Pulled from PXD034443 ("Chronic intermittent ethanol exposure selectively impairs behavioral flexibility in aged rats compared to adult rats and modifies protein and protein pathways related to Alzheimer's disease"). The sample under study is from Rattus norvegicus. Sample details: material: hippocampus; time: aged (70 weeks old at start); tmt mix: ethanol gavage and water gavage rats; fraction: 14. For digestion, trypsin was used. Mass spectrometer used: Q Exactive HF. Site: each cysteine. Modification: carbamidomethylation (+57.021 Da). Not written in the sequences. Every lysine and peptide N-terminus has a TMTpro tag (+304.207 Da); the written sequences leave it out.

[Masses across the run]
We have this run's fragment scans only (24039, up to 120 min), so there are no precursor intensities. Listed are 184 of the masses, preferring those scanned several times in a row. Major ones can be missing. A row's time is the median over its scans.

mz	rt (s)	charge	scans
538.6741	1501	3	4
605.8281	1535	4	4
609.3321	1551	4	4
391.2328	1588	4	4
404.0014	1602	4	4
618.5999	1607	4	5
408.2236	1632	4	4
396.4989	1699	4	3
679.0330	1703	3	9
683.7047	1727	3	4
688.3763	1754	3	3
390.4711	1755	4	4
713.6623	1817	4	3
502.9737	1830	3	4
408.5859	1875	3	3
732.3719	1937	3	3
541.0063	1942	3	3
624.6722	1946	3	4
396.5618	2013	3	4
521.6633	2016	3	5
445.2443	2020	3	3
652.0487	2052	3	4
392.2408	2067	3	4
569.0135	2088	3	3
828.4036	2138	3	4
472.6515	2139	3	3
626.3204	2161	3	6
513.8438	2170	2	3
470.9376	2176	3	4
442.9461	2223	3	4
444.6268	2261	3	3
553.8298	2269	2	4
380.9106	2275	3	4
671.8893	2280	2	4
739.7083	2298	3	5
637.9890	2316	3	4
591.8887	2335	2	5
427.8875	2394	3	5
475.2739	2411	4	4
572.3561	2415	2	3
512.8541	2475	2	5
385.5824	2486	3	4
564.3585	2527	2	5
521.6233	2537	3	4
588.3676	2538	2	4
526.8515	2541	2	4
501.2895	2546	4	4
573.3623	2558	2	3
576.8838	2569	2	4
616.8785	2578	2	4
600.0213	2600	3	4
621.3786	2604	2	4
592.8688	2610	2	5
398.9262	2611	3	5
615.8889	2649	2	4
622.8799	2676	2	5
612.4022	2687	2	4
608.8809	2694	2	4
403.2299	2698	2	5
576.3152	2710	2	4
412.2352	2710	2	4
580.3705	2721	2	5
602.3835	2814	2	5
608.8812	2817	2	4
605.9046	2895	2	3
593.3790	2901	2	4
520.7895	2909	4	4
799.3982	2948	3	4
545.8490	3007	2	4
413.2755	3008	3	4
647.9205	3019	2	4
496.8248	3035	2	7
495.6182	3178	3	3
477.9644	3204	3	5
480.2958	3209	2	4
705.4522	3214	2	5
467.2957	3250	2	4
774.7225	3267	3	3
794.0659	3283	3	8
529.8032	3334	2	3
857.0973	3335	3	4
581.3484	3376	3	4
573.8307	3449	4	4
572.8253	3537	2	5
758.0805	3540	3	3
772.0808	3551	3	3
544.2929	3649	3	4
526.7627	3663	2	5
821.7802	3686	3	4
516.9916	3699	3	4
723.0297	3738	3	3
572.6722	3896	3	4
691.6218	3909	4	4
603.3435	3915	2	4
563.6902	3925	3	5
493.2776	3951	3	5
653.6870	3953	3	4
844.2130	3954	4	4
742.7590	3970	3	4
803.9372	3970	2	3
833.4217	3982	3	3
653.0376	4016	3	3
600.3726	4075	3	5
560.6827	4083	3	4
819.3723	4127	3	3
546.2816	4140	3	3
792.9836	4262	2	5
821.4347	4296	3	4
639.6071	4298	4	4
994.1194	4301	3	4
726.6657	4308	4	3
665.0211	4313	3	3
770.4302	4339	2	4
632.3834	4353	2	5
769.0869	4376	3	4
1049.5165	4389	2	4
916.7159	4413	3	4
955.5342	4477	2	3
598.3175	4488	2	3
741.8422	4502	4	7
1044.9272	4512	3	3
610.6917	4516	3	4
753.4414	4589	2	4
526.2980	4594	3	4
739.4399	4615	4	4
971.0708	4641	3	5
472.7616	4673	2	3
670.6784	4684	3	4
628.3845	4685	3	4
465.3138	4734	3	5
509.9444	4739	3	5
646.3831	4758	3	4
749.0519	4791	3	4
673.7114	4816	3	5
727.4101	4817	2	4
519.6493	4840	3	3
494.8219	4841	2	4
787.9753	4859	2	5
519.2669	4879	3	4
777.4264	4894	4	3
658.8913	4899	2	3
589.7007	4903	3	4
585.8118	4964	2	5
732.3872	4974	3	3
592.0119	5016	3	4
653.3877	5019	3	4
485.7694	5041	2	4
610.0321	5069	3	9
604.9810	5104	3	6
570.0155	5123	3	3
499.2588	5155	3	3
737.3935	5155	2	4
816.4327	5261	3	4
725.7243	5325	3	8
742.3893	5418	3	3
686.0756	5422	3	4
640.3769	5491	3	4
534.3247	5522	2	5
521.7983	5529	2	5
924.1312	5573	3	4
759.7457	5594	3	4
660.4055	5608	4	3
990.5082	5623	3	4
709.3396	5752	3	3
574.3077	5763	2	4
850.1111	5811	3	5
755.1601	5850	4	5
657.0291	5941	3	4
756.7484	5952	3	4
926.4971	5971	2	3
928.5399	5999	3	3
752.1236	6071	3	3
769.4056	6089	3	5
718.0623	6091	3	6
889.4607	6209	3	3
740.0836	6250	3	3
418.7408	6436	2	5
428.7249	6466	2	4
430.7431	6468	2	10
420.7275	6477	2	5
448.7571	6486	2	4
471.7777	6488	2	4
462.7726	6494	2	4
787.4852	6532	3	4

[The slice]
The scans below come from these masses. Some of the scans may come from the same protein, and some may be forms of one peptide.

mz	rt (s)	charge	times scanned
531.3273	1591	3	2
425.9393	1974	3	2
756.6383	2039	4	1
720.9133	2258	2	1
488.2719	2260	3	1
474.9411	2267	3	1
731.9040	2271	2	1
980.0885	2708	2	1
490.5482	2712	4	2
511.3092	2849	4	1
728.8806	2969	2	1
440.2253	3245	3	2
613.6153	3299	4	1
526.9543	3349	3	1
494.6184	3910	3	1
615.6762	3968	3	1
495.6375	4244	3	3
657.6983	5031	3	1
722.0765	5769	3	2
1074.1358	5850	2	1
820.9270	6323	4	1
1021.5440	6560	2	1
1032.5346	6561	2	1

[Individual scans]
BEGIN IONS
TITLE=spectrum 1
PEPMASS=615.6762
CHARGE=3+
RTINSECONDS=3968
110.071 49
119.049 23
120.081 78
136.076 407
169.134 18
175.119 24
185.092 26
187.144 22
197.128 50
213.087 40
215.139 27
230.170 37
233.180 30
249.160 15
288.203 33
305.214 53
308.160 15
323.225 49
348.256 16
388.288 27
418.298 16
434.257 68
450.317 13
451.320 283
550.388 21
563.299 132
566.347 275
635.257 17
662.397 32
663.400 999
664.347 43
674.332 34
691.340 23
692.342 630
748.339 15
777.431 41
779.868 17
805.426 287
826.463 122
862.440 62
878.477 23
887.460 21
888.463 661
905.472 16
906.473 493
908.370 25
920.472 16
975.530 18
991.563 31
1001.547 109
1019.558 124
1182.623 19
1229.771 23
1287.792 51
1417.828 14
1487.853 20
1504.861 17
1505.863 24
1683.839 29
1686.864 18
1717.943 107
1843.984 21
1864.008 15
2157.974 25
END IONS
Peak identities: 663.400 -> y(3), 888.463 -> b(5)-H2O, 692.342 -> b(3), 906.473 -> b(5), 136.076 -> Y immonium, 805.426 -> b(4), 451.320 -> y(1), 566.347 -> y(2), 563.299 -> b(2), 1019.558 -> b(6), 826.463 -> y(4), 1001.547 -> b(6)-H2O, 434.257 -> b(1), 305.214 -> whole tag, 197.128 -> IT-H2O internal, 664.347 -> a(3), 777.431 -> a(4), 213.087 -> PD internal, 674.332 -> b(3)-H2O, 991.563 -> a(6), 215.139 -> IT internal, 185.092 -> PD-CO internal, 878.477 -> a(5), 187.144 -> IT-CO internal, 1182.623 -> b(7)
Matches:
1. EEEITLYPDK, probability 0.99

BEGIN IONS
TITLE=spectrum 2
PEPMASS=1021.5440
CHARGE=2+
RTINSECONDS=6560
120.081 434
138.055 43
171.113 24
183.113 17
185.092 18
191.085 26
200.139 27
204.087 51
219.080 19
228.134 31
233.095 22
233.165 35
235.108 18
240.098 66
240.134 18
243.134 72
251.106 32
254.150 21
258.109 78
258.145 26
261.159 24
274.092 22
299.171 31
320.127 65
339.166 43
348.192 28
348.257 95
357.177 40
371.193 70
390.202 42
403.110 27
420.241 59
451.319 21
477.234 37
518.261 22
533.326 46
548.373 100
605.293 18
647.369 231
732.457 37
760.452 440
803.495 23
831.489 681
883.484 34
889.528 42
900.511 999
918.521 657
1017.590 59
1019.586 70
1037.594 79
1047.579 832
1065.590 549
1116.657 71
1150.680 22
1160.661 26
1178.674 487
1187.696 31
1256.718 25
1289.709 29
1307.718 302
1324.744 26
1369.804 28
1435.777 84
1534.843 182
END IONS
Peak identities: 900.511 -> b(6)-H2O, 1047.579 -> b(7)-H2O, 831.489 -> b(5), 918.521 -> b(6), 1065.590 -> b(7), 1178.674 -> b(8), 760.452 -> b(4), 120.081 -> F immonium, 1307.718 -> b(9), 647.369 -> b(3), 1534.843 -> b(11), 1435.777 -> b(10), 1037.594 -> a(7), 258.109 -> EQ internal, 243.134 -> IE internal, 371.193 -> IEQ internal, 240.098 -> EQ-H2O internal, 320.127 -> y(3)-H2O, 420.241 -> b(1), 533.326 -> b(2), 339.166 -> EQV-H2O internal, 390.202 -> FIE internal, 357.177 -> EQV internal, 732.457 -> a(4), 477.234 -> SFIE internal, 233.165 -> FI-CO internal, 251.106 -> y(2), 228.134 -> IN internal, 299.171 -> NLA internal, 1289.709 -> b(9)-H2O, 348.192 -> SFI internal, 200.139 -> IN-CO internal, 1160.661 -> b(8)-H2O, 191.085 -> SM-CO internal, 258.145 -> AVS internal, 171.113 -> VA internal, 261.159 -> FI internal, 803.495 -> a(5), 1150.680 -> a(8), 518.261 -> FIEQ internal, 233.095 -> y(2)-H2O, 219.080 -> SM internal, 235.108 -> SF internal, 240.134 -> AVS-H2O internal
Matches:
1. DINLASFIEQVAVSMT, probability 0.99

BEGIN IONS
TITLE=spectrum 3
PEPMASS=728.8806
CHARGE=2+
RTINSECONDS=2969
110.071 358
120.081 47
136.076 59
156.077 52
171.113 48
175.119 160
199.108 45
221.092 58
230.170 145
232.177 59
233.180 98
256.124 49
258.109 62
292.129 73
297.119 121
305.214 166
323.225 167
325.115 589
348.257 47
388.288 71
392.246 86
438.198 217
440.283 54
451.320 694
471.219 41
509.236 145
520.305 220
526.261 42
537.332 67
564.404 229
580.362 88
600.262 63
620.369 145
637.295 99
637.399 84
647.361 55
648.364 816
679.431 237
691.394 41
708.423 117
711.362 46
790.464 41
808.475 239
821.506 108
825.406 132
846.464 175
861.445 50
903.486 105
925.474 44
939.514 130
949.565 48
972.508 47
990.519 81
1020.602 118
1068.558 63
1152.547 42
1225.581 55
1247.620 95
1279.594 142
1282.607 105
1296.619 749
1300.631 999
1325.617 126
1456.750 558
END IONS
Peak identities: 1456.750 -> precursor, 305.214 -> whole tag, 175.119 -> y(1), 825.406 -> b(4), 136.076 -> Y immonium, 440.283 -> a(1), 711.362 -> b(3), 1152.547 -> b(7)-NH3
Matches:
1. YENNVMNIR, probability 0.90

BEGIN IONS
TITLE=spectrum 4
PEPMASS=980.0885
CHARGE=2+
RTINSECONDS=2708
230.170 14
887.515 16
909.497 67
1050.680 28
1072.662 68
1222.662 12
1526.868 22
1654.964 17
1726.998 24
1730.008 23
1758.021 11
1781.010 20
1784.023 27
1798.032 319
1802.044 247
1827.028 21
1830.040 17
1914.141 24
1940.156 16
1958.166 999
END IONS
Peak identities: 1072.662 -> b(4), 887.515 -> y(5), 1222.662 -> y(8)
Matches:
1. KVVDYTTAK with a sodium ion in place of a proton (+21.982 Da); the site is not settled, probability 0.40
2. another sequence or form, probability 0.60

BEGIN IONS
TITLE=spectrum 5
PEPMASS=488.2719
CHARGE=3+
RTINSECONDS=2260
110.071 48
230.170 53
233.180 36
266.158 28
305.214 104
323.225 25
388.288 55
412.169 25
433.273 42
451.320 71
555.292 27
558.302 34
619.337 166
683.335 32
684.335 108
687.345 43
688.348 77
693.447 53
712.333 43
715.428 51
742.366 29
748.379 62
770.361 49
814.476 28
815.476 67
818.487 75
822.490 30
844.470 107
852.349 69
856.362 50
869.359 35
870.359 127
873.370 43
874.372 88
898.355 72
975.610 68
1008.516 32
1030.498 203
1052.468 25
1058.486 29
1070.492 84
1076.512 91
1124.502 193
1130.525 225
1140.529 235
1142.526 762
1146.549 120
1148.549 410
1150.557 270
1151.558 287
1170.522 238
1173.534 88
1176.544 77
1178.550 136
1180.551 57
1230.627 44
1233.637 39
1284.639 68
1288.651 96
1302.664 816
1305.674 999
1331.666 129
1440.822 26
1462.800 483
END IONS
Peak identities: 1462.800 -> precursor, 619.337 -> b(3), 844.470 -> y(4), 305.214 -> whole tag, 451.320 -> y(1), 693.447 -> y(3), 770.361 -> b(4), 433.273 -> b(1), 742.366 -> a(4)
Matches:
1. QADEIEK and a sodium ion in place of a proton (+21.982 Da), position not fixed by the fragments, probability 0.40
2. another sequence or form, probability 0.60

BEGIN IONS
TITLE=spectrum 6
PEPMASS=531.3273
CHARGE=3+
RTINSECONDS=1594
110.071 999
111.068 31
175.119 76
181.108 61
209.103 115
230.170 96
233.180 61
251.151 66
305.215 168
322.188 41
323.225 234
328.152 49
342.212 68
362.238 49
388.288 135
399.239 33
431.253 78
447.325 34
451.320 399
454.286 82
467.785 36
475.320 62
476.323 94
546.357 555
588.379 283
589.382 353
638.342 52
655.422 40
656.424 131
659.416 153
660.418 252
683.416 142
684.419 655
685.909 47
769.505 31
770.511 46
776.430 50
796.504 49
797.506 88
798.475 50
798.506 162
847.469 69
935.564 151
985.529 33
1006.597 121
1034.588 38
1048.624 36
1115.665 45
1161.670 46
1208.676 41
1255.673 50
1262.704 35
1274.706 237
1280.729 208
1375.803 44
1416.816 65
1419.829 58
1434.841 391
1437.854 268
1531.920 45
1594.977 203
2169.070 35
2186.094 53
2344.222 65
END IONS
Peak identities: 110.071 -> H immonium, 546.357 -> b(3), 451.320 -> y(1), 588.379 -> y(2), 305.215 -> whole tag, 659.416 -> y(3), 683.416 -> b(4), 342.212 -> b(4)^2, 475.320 -> b(2), 796.504 -> b(5), 362.238 -> b(1), 322.188 -> LAH internal, 655.422 -> a(4), 447.325 -> a(2)
Matches:
1. GLAHLHAHK, probability 0.99

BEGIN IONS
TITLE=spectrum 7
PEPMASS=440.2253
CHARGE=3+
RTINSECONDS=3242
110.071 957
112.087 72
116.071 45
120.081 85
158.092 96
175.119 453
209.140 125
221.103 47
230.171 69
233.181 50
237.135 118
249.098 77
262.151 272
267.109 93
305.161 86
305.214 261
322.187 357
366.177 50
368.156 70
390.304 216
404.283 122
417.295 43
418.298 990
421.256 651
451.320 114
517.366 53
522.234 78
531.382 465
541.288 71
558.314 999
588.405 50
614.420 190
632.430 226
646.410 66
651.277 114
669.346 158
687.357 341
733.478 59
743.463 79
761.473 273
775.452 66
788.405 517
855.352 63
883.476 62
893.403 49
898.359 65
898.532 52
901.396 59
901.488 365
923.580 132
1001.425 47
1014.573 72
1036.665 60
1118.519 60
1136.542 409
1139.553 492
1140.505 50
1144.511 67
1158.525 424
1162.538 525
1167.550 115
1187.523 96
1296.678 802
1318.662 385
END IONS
Peak identities: none made
Matches: no confident match

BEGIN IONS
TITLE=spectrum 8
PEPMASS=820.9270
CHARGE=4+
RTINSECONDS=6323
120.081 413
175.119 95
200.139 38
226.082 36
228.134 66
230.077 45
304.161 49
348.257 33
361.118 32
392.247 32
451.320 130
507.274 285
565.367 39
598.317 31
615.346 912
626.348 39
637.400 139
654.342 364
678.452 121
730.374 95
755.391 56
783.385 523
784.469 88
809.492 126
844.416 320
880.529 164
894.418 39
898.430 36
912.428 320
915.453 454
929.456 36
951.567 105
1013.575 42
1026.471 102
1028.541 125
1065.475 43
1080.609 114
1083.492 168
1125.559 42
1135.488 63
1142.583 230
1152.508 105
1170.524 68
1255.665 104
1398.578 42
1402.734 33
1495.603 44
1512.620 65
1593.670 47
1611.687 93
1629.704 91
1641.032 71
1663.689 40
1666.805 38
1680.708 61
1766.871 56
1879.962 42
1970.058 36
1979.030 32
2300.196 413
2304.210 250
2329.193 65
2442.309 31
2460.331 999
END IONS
Peak identities: 120.081 -> F immonium, 880.529 -> b(5), 637.400 -> y(2), 451.320 -> y(1), 809.492 -> b(4), 678.452 -> b(3), 1080.609 -> b(7), 951.567 -> b(6), 784.469 -> y(3), 1013.575 -> y(5), 565.367 -> b(2)
Matches:
1. FLIMAAEMEQSSGTGPAELTQFWK, probability 0.90

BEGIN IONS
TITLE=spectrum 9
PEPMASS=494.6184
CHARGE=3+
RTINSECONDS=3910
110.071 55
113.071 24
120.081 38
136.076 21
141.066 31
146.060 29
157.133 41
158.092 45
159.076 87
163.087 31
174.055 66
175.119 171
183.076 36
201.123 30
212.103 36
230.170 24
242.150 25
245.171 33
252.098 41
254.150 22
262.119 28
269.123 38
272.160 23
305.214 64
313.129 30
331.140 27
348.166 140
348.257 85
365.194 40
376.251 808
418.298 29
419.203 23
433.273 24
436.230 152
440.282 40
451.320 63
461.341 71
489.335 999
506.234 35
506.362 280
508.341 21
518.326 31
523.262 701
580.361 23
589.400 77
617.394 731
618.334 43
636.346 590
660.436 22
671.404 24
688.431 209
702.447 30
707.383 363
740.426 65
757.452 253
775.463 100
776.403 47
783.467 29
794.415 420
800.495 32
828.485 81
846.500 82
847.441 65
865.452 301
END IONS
Peak identities: none made
Matches: none found

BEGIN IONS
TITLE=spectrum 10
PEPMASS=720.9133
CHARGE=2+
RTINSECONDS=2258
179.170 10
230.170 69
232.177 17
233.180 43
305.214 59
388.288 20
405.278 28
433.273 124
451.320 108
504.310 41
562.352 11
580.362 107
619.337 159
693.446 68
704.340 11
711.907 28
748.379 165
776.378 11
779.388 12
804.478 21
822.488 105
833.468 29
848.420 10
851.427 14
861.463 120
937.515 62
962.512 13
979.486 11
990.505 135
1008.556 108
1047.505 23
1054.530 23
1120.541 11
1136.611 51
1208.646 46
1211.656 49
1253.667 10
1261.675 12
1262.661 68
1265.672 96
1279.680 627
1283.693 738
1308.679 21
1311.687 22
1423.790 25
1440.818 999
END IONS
Peak identities: 1440.818 -> precursor, 748.379 -> b(4), 619.337 -> b(3), 990.505 -> b(6), 433.273 -> b(1), 861.463 -> b(5), 451.320 -> y(1), 1008.556 -> y(6), 580.362 -> y(2), 822.488 -> y(4), 693.446 -> y(3), 937.515 -> y(5), 305.214 -> whole tag, 504.310 -> b(2), 833.468 -> a(5), 711.907 -> precursor-H2O^2, 405.278 -> a(1), 804.478 -> y(4)-H2O, 962.512 -> a(6), 562.352 -> y(2)-H2O
Matches:
1. QADEIEK, probability 0.99

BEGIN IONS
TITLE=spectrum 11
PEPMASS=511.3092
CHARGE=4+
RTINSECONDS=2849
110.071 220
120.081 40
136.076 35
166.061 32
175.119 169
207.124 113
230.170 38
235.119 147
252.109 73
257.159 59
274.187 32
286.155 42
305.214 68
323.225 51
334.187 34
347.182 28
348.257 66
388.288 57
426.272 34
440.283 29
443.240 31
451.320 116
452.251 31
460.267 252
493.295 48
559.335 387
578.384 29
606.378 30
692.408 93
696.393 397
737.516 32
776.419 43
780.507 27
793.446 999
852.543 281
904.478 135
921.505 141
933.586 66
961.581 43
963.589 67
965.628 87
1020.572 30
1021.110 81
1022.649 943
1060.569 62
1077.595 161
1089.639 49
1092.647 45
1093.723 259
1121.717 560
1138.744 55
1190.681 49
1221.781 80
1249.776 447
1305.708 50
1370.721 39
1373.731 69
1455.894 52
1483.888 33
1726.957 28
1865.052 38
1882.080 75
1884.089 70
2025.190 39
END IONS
Peak identities: 793.446 -> y(6), 1022.649 -> b(4), 1121.717 -> b(5), 1249.776 -> b(6), 696.393 -> y(5), 559.335 -> y(4), 852.543 -> b(2), 1093.723 -> a(5), 460.267 -> y(3), 110.071 -> H immonium, 175.119 -> y(1), 1077.595 -> y(9), 235.119 -> PH internal, 921.505 -> y(7), 904.478 -> y(7)-NH3, 207.124 -> PH-CO internal, 965.628 -> b(3), 1221.781 -> a(6), 305.214 -> whole tag, 1060.569 -> y(9)-NH3, 257.159 -> y(2)-NH3, 1455.894 -> a(8), 1305.708 -> y(11), 1190.681 -> y(10), 776.419 -> y(6)-NH3, 286.155 -> VW internal, 334.187 -> PHV internal, 1483.888 -> b(8), 737.516 -> b(1), 274.187 -> y(2), 443.240 -> y(3)-NH3, 1020.572 -> y(8)
Matches:
1. KDIGVQPHVWVR, probability 0.99

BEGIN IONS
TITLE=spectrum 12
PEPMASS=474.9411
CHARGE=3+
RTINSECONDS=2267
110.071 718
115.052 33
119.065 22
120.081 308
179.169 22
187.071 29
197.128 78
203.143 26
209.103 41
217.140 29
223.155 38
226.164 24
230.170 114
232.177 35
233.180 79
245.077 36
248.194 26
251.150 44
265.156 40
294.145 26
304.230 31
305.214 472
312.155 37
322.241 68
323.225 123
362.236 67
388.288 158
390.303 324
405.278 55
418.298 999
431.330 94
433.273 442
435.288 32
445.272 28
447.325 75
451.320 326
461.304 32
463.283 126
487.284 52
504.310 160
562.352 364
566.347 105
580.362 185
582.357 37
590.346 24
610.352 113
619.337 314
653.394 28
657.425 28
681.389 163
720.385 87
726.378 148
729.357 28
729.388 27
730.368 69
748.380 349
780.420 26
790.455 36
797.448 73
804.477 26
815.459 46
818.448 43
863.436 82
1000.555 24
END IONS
Against scan 10, this peptide measures about 18.01 Da lighter. Shared peaks include scan 10's b(1), b(2), b(3), b(4) and y(1). Moved by the same mass: that scan's y(2) to 562.352, y(4) to 804.477.
Peak identities: 305.214 -> whole tag, 433.273 -> b(1), 562.352 -> y(2), 748.380 -> b(4), 451.320 -> y(1), 619.337 -> b(3), 504.310 -> b(2), 720.385 -> a(4), 730.368 -> b(4)-H2O, 405.278 -> a(1), 487.284 -> b(2)-NH3, 657.425 -> y(3)-H2O, 804.477 -> y(4), 226.164 -> y(1)^2
Matches:
1. QADEIE[-18.0106]K, probability 0.75
2. QADE[-18.0106]IEK, probability 0.05
3. another sequence or form, probability 0.20

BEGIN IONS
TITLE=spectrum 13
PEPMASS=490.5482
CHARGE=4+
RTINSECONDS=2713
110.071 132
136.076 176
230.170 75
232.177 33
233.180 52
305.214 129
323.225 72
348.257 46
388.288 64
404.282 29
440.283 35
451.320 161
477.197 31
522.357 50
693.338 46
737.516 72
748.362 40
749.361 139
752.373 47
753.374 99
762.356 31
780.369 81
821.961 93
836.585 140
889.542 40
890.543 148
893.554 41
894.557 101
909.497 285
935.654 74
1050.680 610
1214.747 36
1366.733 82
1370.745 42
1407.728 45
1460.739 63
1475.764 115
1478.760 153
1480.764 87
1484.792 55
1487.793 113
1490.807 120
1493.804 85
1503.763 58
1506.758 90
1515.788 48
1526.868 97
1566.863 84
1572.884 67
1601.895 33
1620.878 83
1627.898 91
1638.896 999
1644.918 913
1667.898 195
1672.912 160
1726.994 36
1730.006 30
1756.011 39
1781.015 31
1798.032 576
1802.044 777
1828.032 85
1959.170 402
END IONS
Peak identities: none made
Matches: none found

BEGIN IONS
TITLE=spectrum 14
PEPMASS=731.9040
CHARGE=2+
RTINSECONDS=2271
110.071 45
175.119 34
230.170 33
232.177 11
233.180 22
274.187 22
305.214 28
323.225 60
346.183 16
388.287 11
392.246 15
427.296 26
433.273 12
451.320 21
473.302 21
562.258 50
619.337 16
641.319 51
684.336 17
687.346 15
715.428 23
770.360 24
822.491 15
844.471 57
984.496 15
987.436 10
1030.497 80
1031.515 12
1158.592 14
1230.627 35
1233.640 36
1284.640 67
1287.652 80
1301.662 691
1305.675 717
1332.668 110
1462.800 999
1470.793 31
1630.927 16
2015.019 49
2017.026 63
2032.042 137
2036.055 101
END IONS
Peak identities: 1462.800 -> precursor, 844.471 -> y(4), 305.214 -> whole tag, 770.360 -> b(4), 451.320 -> y(1), 619.337 -> b(3), 433.273 -> b(1)
Matches:
1. QADEIEK with a sodium ion in place of a proton (+21.982 Da) (unlocalised), probability 0.40
2. another sequence or form, probability 0.60

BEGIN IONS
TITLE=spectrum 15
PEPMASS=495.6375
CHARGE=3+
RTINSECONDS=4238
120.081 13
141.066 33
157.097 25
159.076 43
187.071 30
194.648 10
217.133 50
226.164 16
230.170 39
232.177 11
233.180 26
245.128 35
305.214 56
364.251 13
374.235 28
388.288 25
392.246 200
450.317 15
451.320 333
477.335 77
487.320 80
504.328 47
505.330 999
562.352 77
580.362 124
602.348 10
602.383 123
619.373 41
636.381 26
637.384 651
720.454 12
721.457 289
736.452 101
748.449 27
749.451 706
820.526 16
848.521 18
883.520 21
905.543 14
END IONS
Peak identities: 505.330 -> b(2), 749.451 -> b(4), 637.384 -> y(3), 451.320 -> y(1), 721.457 -> a(4), 392.246 -> b(1), 580.362 -> y(2), 602.383 -> b(3), 736.452 -> y(4), 487.320 -> b(2)-H2O, 562.352 -> y(2)-H2O, 477.335 -> a(2), 305.214 -> whole tag, 217.133 -> PF-CO internal, 159.076 -> GE-CO internal, 619.373 -> y(3)-H2O, 245.128 -> PF internal, 187.071 -> GE internal, 157.097 -> VG internal, 883.520 -> y(5), 848.521 -> b(5), 820.526 -> a(5), 226.164 -> y(1)^2, 905.543 -> b(6), 364.251 -> a(1), 120.081 -> F immonium
Matches:
1. SLPFVGEK, probability 0.99

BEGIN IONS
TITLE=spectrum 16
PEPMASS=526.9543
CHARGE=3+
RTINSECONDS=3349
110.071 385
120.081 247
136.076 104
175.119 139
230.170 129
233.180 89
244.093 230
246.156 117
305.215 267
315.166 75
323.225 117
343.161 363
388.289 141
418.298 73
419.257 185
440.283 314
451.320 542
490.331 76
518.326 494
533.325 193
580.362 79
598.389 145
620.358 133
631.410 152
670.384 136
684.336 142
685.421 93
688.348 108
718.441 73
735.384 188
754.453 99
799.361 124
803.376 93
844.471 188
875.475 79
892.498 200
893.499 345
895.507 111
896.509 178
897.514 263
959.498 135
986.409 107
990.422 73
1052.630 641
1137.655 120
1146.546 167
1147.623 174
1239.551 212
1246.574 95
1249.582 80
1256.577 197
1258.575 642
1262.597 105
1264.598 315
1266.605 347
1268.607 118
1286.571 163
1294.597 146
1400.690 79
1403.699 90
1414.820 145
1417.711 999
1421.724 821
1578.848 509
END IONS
Peak identities: none made
Matches: no peptide assigned

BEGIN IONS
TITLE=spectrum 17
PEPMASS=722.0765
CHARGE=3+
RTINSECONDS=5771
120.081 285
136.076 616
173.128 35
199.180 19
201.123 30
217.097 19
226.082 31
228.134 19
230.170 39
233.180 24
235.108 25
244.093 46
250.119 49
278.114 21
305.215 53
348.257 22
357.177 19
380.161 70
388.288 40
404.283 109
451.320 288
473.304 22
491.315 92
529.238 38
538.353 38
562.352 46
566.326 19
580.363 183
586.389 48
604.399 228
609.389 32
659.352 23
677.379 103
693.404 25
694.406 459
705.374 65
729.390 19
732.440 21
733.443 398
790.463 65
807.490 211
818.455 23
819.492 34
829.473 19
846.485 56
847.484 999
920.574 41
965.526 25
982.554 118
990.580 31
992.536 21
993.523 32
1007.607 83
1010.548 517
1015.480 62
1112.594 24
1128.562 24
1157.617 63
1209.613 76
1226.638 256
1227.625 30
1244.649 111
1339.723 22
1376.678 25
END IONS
Peak identities: 847.484 -> b(5), 136.076 -> Y immonium, 1010.548 -> b(6), 694.406 -> y(3), 733.443 -> b(4), 451.320 -> y(1), 120.081 -> F immonium, 1226.638 -> b(8)-H2O, 604.399 -> b(3), 807.490 -> y(4), 580.363 -> y(2), 982.554 -> a(6), 1244.649 -> b(8), 404.283 -> b(1), 677.379 -> y(3)-NH3, 491.315 -> b(2), 1007.607 -> y(6), 790.463 -> y(4)-NH3, 1157.617 -> b(7), 305.215 -> whole tag, 250.119 -> NY-CO internal, 586.389 -> b(3)-H2O, 244.093 -> EN internal, 562.352 -> y(2)-H2O, 920.574 -> y(5), 173.128 -> SL-CO internal, 819.492 -> a(5), 993.523 -> b(6)-NH3, 990.580 -> y(6)-NH3, 226.082 -> EN-H2O internal, 1227.625 -> b(8)-NH3, 201.123 -> SL internal, 235.108 -> FS internal, 1339.723 -> b(9)-H2O, 473.304 -> b(2)-H2O, 278.114 -> NY internal, 992.536 -> b(6)-H2O, 217.097 -> FS-H2O internal, 228.134 -> LN internal, 357.177 -> LEN internal, 829.473 -> b(5)-H2O
Matches:
1. VSLENYFSLLNEK, probability 0.99

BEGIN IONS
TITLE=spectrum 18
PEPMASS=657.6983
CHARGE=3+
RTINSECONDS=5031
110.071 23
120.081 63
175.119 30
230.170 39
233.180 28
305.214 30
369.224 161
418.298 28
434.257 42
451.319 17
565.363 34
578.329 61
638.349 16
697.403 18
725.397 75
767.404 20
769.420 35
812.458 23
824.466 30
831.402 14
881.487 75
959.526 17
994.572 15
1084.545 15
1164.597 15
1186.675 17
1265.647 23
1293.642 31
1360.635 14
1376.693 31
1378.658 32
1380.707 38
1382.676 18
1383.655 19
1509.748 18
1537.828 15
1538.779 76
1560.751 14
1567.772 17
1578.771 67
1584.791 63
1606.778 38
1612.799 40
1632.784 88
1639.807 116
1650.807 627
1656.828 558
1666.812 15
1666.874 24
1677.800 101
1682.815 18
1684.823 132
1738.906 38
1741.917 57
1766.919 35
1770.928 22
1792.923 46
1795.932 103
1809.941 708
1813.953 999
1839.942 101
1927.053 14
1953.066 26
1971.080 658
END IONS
Peak identities: none made
Matches: unassigned

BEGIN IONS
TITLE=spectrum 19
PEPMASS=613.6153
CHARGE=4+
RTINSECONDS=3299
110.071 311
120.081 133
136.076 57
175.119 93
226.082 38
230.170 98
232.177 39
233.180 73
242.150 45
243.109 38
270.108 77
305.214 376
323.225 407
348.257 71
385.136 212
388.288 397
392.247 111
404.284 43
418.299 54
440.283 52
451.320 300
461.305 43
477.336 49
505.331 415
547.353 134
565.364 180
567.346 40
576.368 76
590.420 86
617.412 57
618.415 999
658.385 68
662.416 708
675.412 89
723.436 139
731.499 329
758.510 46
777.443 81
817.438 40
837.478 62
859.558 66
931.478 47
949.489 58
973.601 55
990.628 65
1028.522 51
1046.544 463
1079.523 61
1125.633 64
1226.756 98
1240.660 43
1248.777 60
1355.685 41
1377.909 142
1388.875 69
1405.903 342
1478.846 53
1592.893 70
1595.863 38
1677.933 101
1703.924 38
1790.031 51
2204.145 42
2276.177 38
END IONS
Peak identities: 618.415 -> b(3), 662.416 -> y(3), 1046.544 -> y(7), 505.331 -> b(2), 305.214 -> whole tag, 1405.903 -> b(7), 731.499 -> b(4), 451.320 -> y(1), 385.136 -> PGDD internal, 565.364 -> y(2), 1377.909 -> a(7), 547.353 -> y(2)-H2O, 392.247 -> b(1), 675.412 -> QNK internal, 590.420 -> a(3), 777.443 -> y(4), 270.108 -> PGD internal, 1592.893 -> y(9), 1388.875 -> b(7)-NH3, 859.558 -> b(5), 949.489 -> y(6), 973.601 -> b(6), 1478.846 -> y(8), 1790.031 -> b(11), 477.336 -> a(2), 931.478 -> y(6)-H2O, 242.150 -> IQ internal, 243.109 -> QN internal, 1703.924 -> y(10)-NH3
Matches:
1. SLLIQNKPGDDPNK, probability 0.99

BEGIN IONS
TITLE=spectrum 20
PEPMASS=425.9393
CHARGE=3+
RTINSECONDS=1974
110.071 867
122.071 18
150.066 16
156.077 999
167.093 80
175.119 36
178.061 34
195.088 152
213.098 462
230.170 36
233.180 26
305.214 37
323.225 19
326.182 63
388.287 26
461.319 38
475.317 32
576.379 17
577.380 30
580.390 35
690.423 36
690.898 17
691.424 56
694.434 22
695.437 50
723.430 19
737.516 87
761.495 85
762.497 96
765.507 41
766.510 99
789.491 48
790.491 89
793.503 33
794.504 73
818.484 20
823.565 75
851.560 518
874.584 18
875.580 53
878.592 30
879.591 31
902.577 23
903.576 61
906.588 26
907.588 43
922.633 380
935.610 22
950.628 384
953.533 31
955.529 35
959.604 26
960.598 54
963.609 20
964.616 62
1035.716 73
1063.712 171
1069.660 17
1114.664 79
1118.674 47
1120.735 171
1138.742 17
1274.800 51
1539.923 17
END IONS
Peak identities: none made
Matches: unassigned

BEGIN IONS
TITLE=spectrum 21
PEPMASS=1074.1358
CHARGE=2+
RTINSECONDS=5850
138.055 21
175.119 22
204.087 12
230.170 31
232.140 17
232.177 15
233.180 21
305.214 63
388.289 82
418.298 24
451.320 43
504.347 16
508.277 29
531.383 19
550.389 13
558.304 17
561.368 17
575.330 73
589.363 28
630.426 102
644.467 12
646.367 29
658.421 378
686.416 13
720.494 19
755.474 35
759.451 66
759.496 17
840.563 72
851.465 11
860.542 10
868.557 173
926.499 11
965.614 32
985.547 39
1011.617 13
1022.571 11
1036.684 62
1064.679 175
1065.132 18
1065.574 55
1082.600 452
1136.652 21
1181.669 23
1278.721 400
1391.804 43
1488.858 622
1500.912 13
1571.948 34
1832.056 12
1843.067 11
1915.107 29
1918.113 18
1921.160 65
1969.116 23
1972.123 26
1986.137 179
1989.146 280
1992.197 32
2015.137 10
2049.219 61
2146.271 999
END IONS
Peak identities: 305.214 -> whole tag, 451.320 -> y(1), 418.298 -> b(1), 1136.652 -> b(7), 720.494 -> y(4), 531.383 -> b(2), 1065.132 -> precursor-H2O^2, 759.496 -> b(4), 550.389 -> y(2), 1011.617 -> y(6), 644.467 -> b(3), 860.542 -> b(5)
Matches:
1. LLLDTFEYQGLVK, probability 0.90

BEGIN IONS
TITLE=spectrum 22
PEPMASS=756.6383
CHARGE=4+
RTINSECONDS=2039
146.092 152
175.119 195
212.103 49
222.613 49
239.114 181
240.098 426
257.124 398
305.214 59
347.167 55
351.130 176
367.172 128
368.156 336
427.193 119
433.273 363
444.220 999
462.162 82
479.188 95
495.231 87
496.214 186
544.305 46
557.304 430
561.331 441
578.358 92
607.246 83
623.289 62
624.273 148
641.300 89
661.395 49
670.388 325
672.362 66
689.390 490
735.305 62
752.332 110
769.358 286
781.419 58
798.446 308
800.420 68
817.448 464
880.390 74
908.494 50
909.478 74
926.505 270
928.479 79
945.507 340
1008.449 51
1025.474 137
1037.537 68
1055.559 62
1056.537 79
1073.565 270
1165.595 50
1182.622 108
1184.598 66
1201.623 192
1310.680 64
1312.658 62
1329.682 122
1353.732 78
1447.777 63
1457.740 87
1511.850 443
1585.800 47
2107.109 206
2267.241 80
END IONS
Peak identities: 444.220 -> y(4), 689.390 -> b(3), 817.448 -> b(4), 561.331 -> b(2), 557.304 -> y(5), 257.124 -> QQ internal, 433.273 -> b(1), 945.507 -> b(5), 670.388 -> y(6), 798.446 -> y(7), 1073.565 -> b(6), 926.505 -> y(8), 175.119 -> y(1), 1201.623 -> b(7), 1329.682 -> b(8), 427.193 -> y(4)-NH3, 1182.622 -> y(10), 1457.740 -> b(9), 928.479 -> b(5)-NH3, 1056.537 -> b(6)-NH3, 909.478 -> y(8)-NH3, 800.420 -> b(4)-NH3, 1037.537 -> y(9)-NH3, 1184.598 -> b(7)-NH3, 672.362 -> b(3)-NH3, 1310.680 -> y(11), 1055.559 -> b(6)-H2O, 1312.658 -> b(8)-NH3, 305.214 -> whole tag, 781.419 -> y(7)-NH3, 347.167 -> y(3), 908.494 -> y(8)-H2O, 1165.595 -> y(10)-NH3, 222.613 -> y(4)^2, 661.395 -> a(3), 1585.800 -> b(10), 544.305 -> b(2)-NH3
Matches:
1. QQQQQQQQQQQQQQQQILPGDR, probability 0.99

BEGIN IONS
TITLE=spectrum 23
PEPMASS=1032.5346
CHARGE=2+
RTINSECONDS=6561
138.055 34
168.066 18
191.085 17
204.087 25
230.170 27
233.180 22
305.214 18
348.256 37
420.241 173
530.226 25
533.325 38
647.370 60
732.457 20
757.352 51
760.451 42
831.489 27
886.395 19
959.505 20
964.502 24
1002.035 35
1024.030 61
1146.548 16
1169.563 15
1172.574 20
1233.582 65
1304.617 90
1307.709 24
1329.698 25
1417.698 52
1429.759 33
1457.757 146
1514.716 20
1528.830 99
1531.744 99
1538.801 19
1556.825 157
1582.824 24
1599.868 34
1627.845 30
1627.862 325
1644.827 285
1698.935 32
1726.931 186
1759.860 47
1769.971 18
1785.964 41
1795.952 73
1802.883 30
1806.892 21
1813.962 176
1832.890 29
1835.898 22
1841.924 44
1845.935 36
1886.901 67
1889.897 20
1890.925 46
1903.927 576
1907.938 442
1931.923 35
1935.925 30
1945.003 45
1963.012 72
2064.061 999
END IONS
Against scan 2, the neutral mass is about 21.98 Da heavier. Shared peaks include that scan's b(1), b(2), b(3), b(4) and b(5). Moved by the same mass: that scan's b(9) to 1329.698, b(10) to 1457.757, b(11) to 1556.825.
Peak identities: 2064.061 -> precursor, 1627.862 -> b(12), 1644.827 -> y(15), 1726.931 -> b(13), 1813.962 -> b(14), 420.241 -> b(1), 1556.825 -> b(11), 1457.757 -> b(10), 1531.744 -> y(14), 1528.830 -> a(11), 1304.617 -> y(12), 1795.952 -> b(14)-H2O, 1233.582 -> y(11), 1024.030 -> precursor-NH3^2, 647.370 -> b(3), 1417.698 -> y(13), 1945.003 -> b(15), 760.451 -> b(4), 1785.964 -> a(14), 533.325 -> b(2), 1599.868 -> a(12), 1429.759 -> a(10), 1698.935 -> a(13), 831.489 -> b(5), 1329.698 -> b(9), 732.457 -> a(4), 1514.716 -> y(14)-NH3, 1538.801 -> b(11)-H2O, 886.395 -> y(8), 305.214 -> whole tag, 1146.548 -> y(10)
Matches:
1. DINLASFIEQVAVSMT, carrying a sodium ion in place of a proton (+21.982 Da) at an undetermined site, probability 0.90

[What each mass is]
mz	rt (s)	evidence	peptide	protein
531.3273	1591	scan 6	GLAHLHAHK	Mink1
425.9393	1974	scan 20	no label	-
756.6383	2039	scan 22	QQQQQQQQQQQQQQQQILPGDR	Mink1
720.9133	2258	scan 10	QADEIEK	Arpc4
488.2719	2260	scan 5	QADEIEK and a sodium ion in place of a proton (+21.982 Da), position not fixed by the fragments (only a guess)	Arpc4, if the peptide is right
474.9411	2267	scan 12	QADEIE[-18.0106]K (uncertain)	Arpc4, if the peptide is right
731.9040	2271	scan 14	QADEIEK, carrying a sodium ion in place of a proton (+21.982 Da) at an undetermined site (only a guess)	Arpc4, if the peptide is right
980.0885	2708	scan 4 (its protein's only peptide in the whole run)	KVVDYTTAK with a sodium ion in place of a proton (+21.982 Da); the site is not settled (only a guess)	Rab1A, if the peptide is right (rests on one peptide)
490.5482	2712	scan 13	no label	-
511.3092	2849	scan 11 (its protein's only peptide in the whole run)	KDIGVQPHVWVR	Dgka (rests on one peptide)
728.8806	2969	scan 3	YENNVMNIR	Ppp3ca (or a close relative)
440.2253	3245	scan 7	no label	-
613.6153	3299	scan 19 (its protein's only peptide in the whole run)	SLLIQNKPGDDPNK	Nup214 (rests on one peptide)
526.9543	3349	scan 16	no label	-
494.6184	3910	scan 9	no label	-
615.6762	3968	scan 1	EEEITLYPDK	Usp7
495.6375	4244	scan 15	SLPFVGEK	Ppp3ca (or a close relative)
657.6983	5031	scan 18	no label	-
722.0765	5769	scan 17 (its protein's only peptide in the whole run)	VSLENYFSLLNEK	Tspan6 (rests on one peptide)
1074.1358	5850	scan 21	LLLDTFEYQGLVK	Cenpv
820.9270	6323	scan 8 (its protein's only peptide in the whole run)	FLIMAAEMEQSSGTGPAELTQFWK	Mospd2 (rests on one peptide)
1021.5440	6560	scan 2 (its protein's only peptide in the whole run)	DINLASFIEQVAVSMT	Pcbd1 (rests on one peptide)
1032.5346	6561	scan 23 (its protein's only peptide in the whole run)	DINLASFIEQVAVSMT + a sodium ion in place of a proton (+21.982 Da) (site open)	Pcbd1 (rests on one peptide)

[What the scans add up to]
- Scans 3 and 15: 2 peptides of Protein phosphatase 3 catalytic subunit alpha (Ppp3ca, P63329). These scans cover residues 324-332 and 353-360 of its 521 residues. Each could also come from a close relative.
- Scans 6 and 22: 2 peptides of Misshapen-like kinase 1 (Mink1, F1LP90). These scans cover residues 140-148 and 481-502 of its 1336 residues.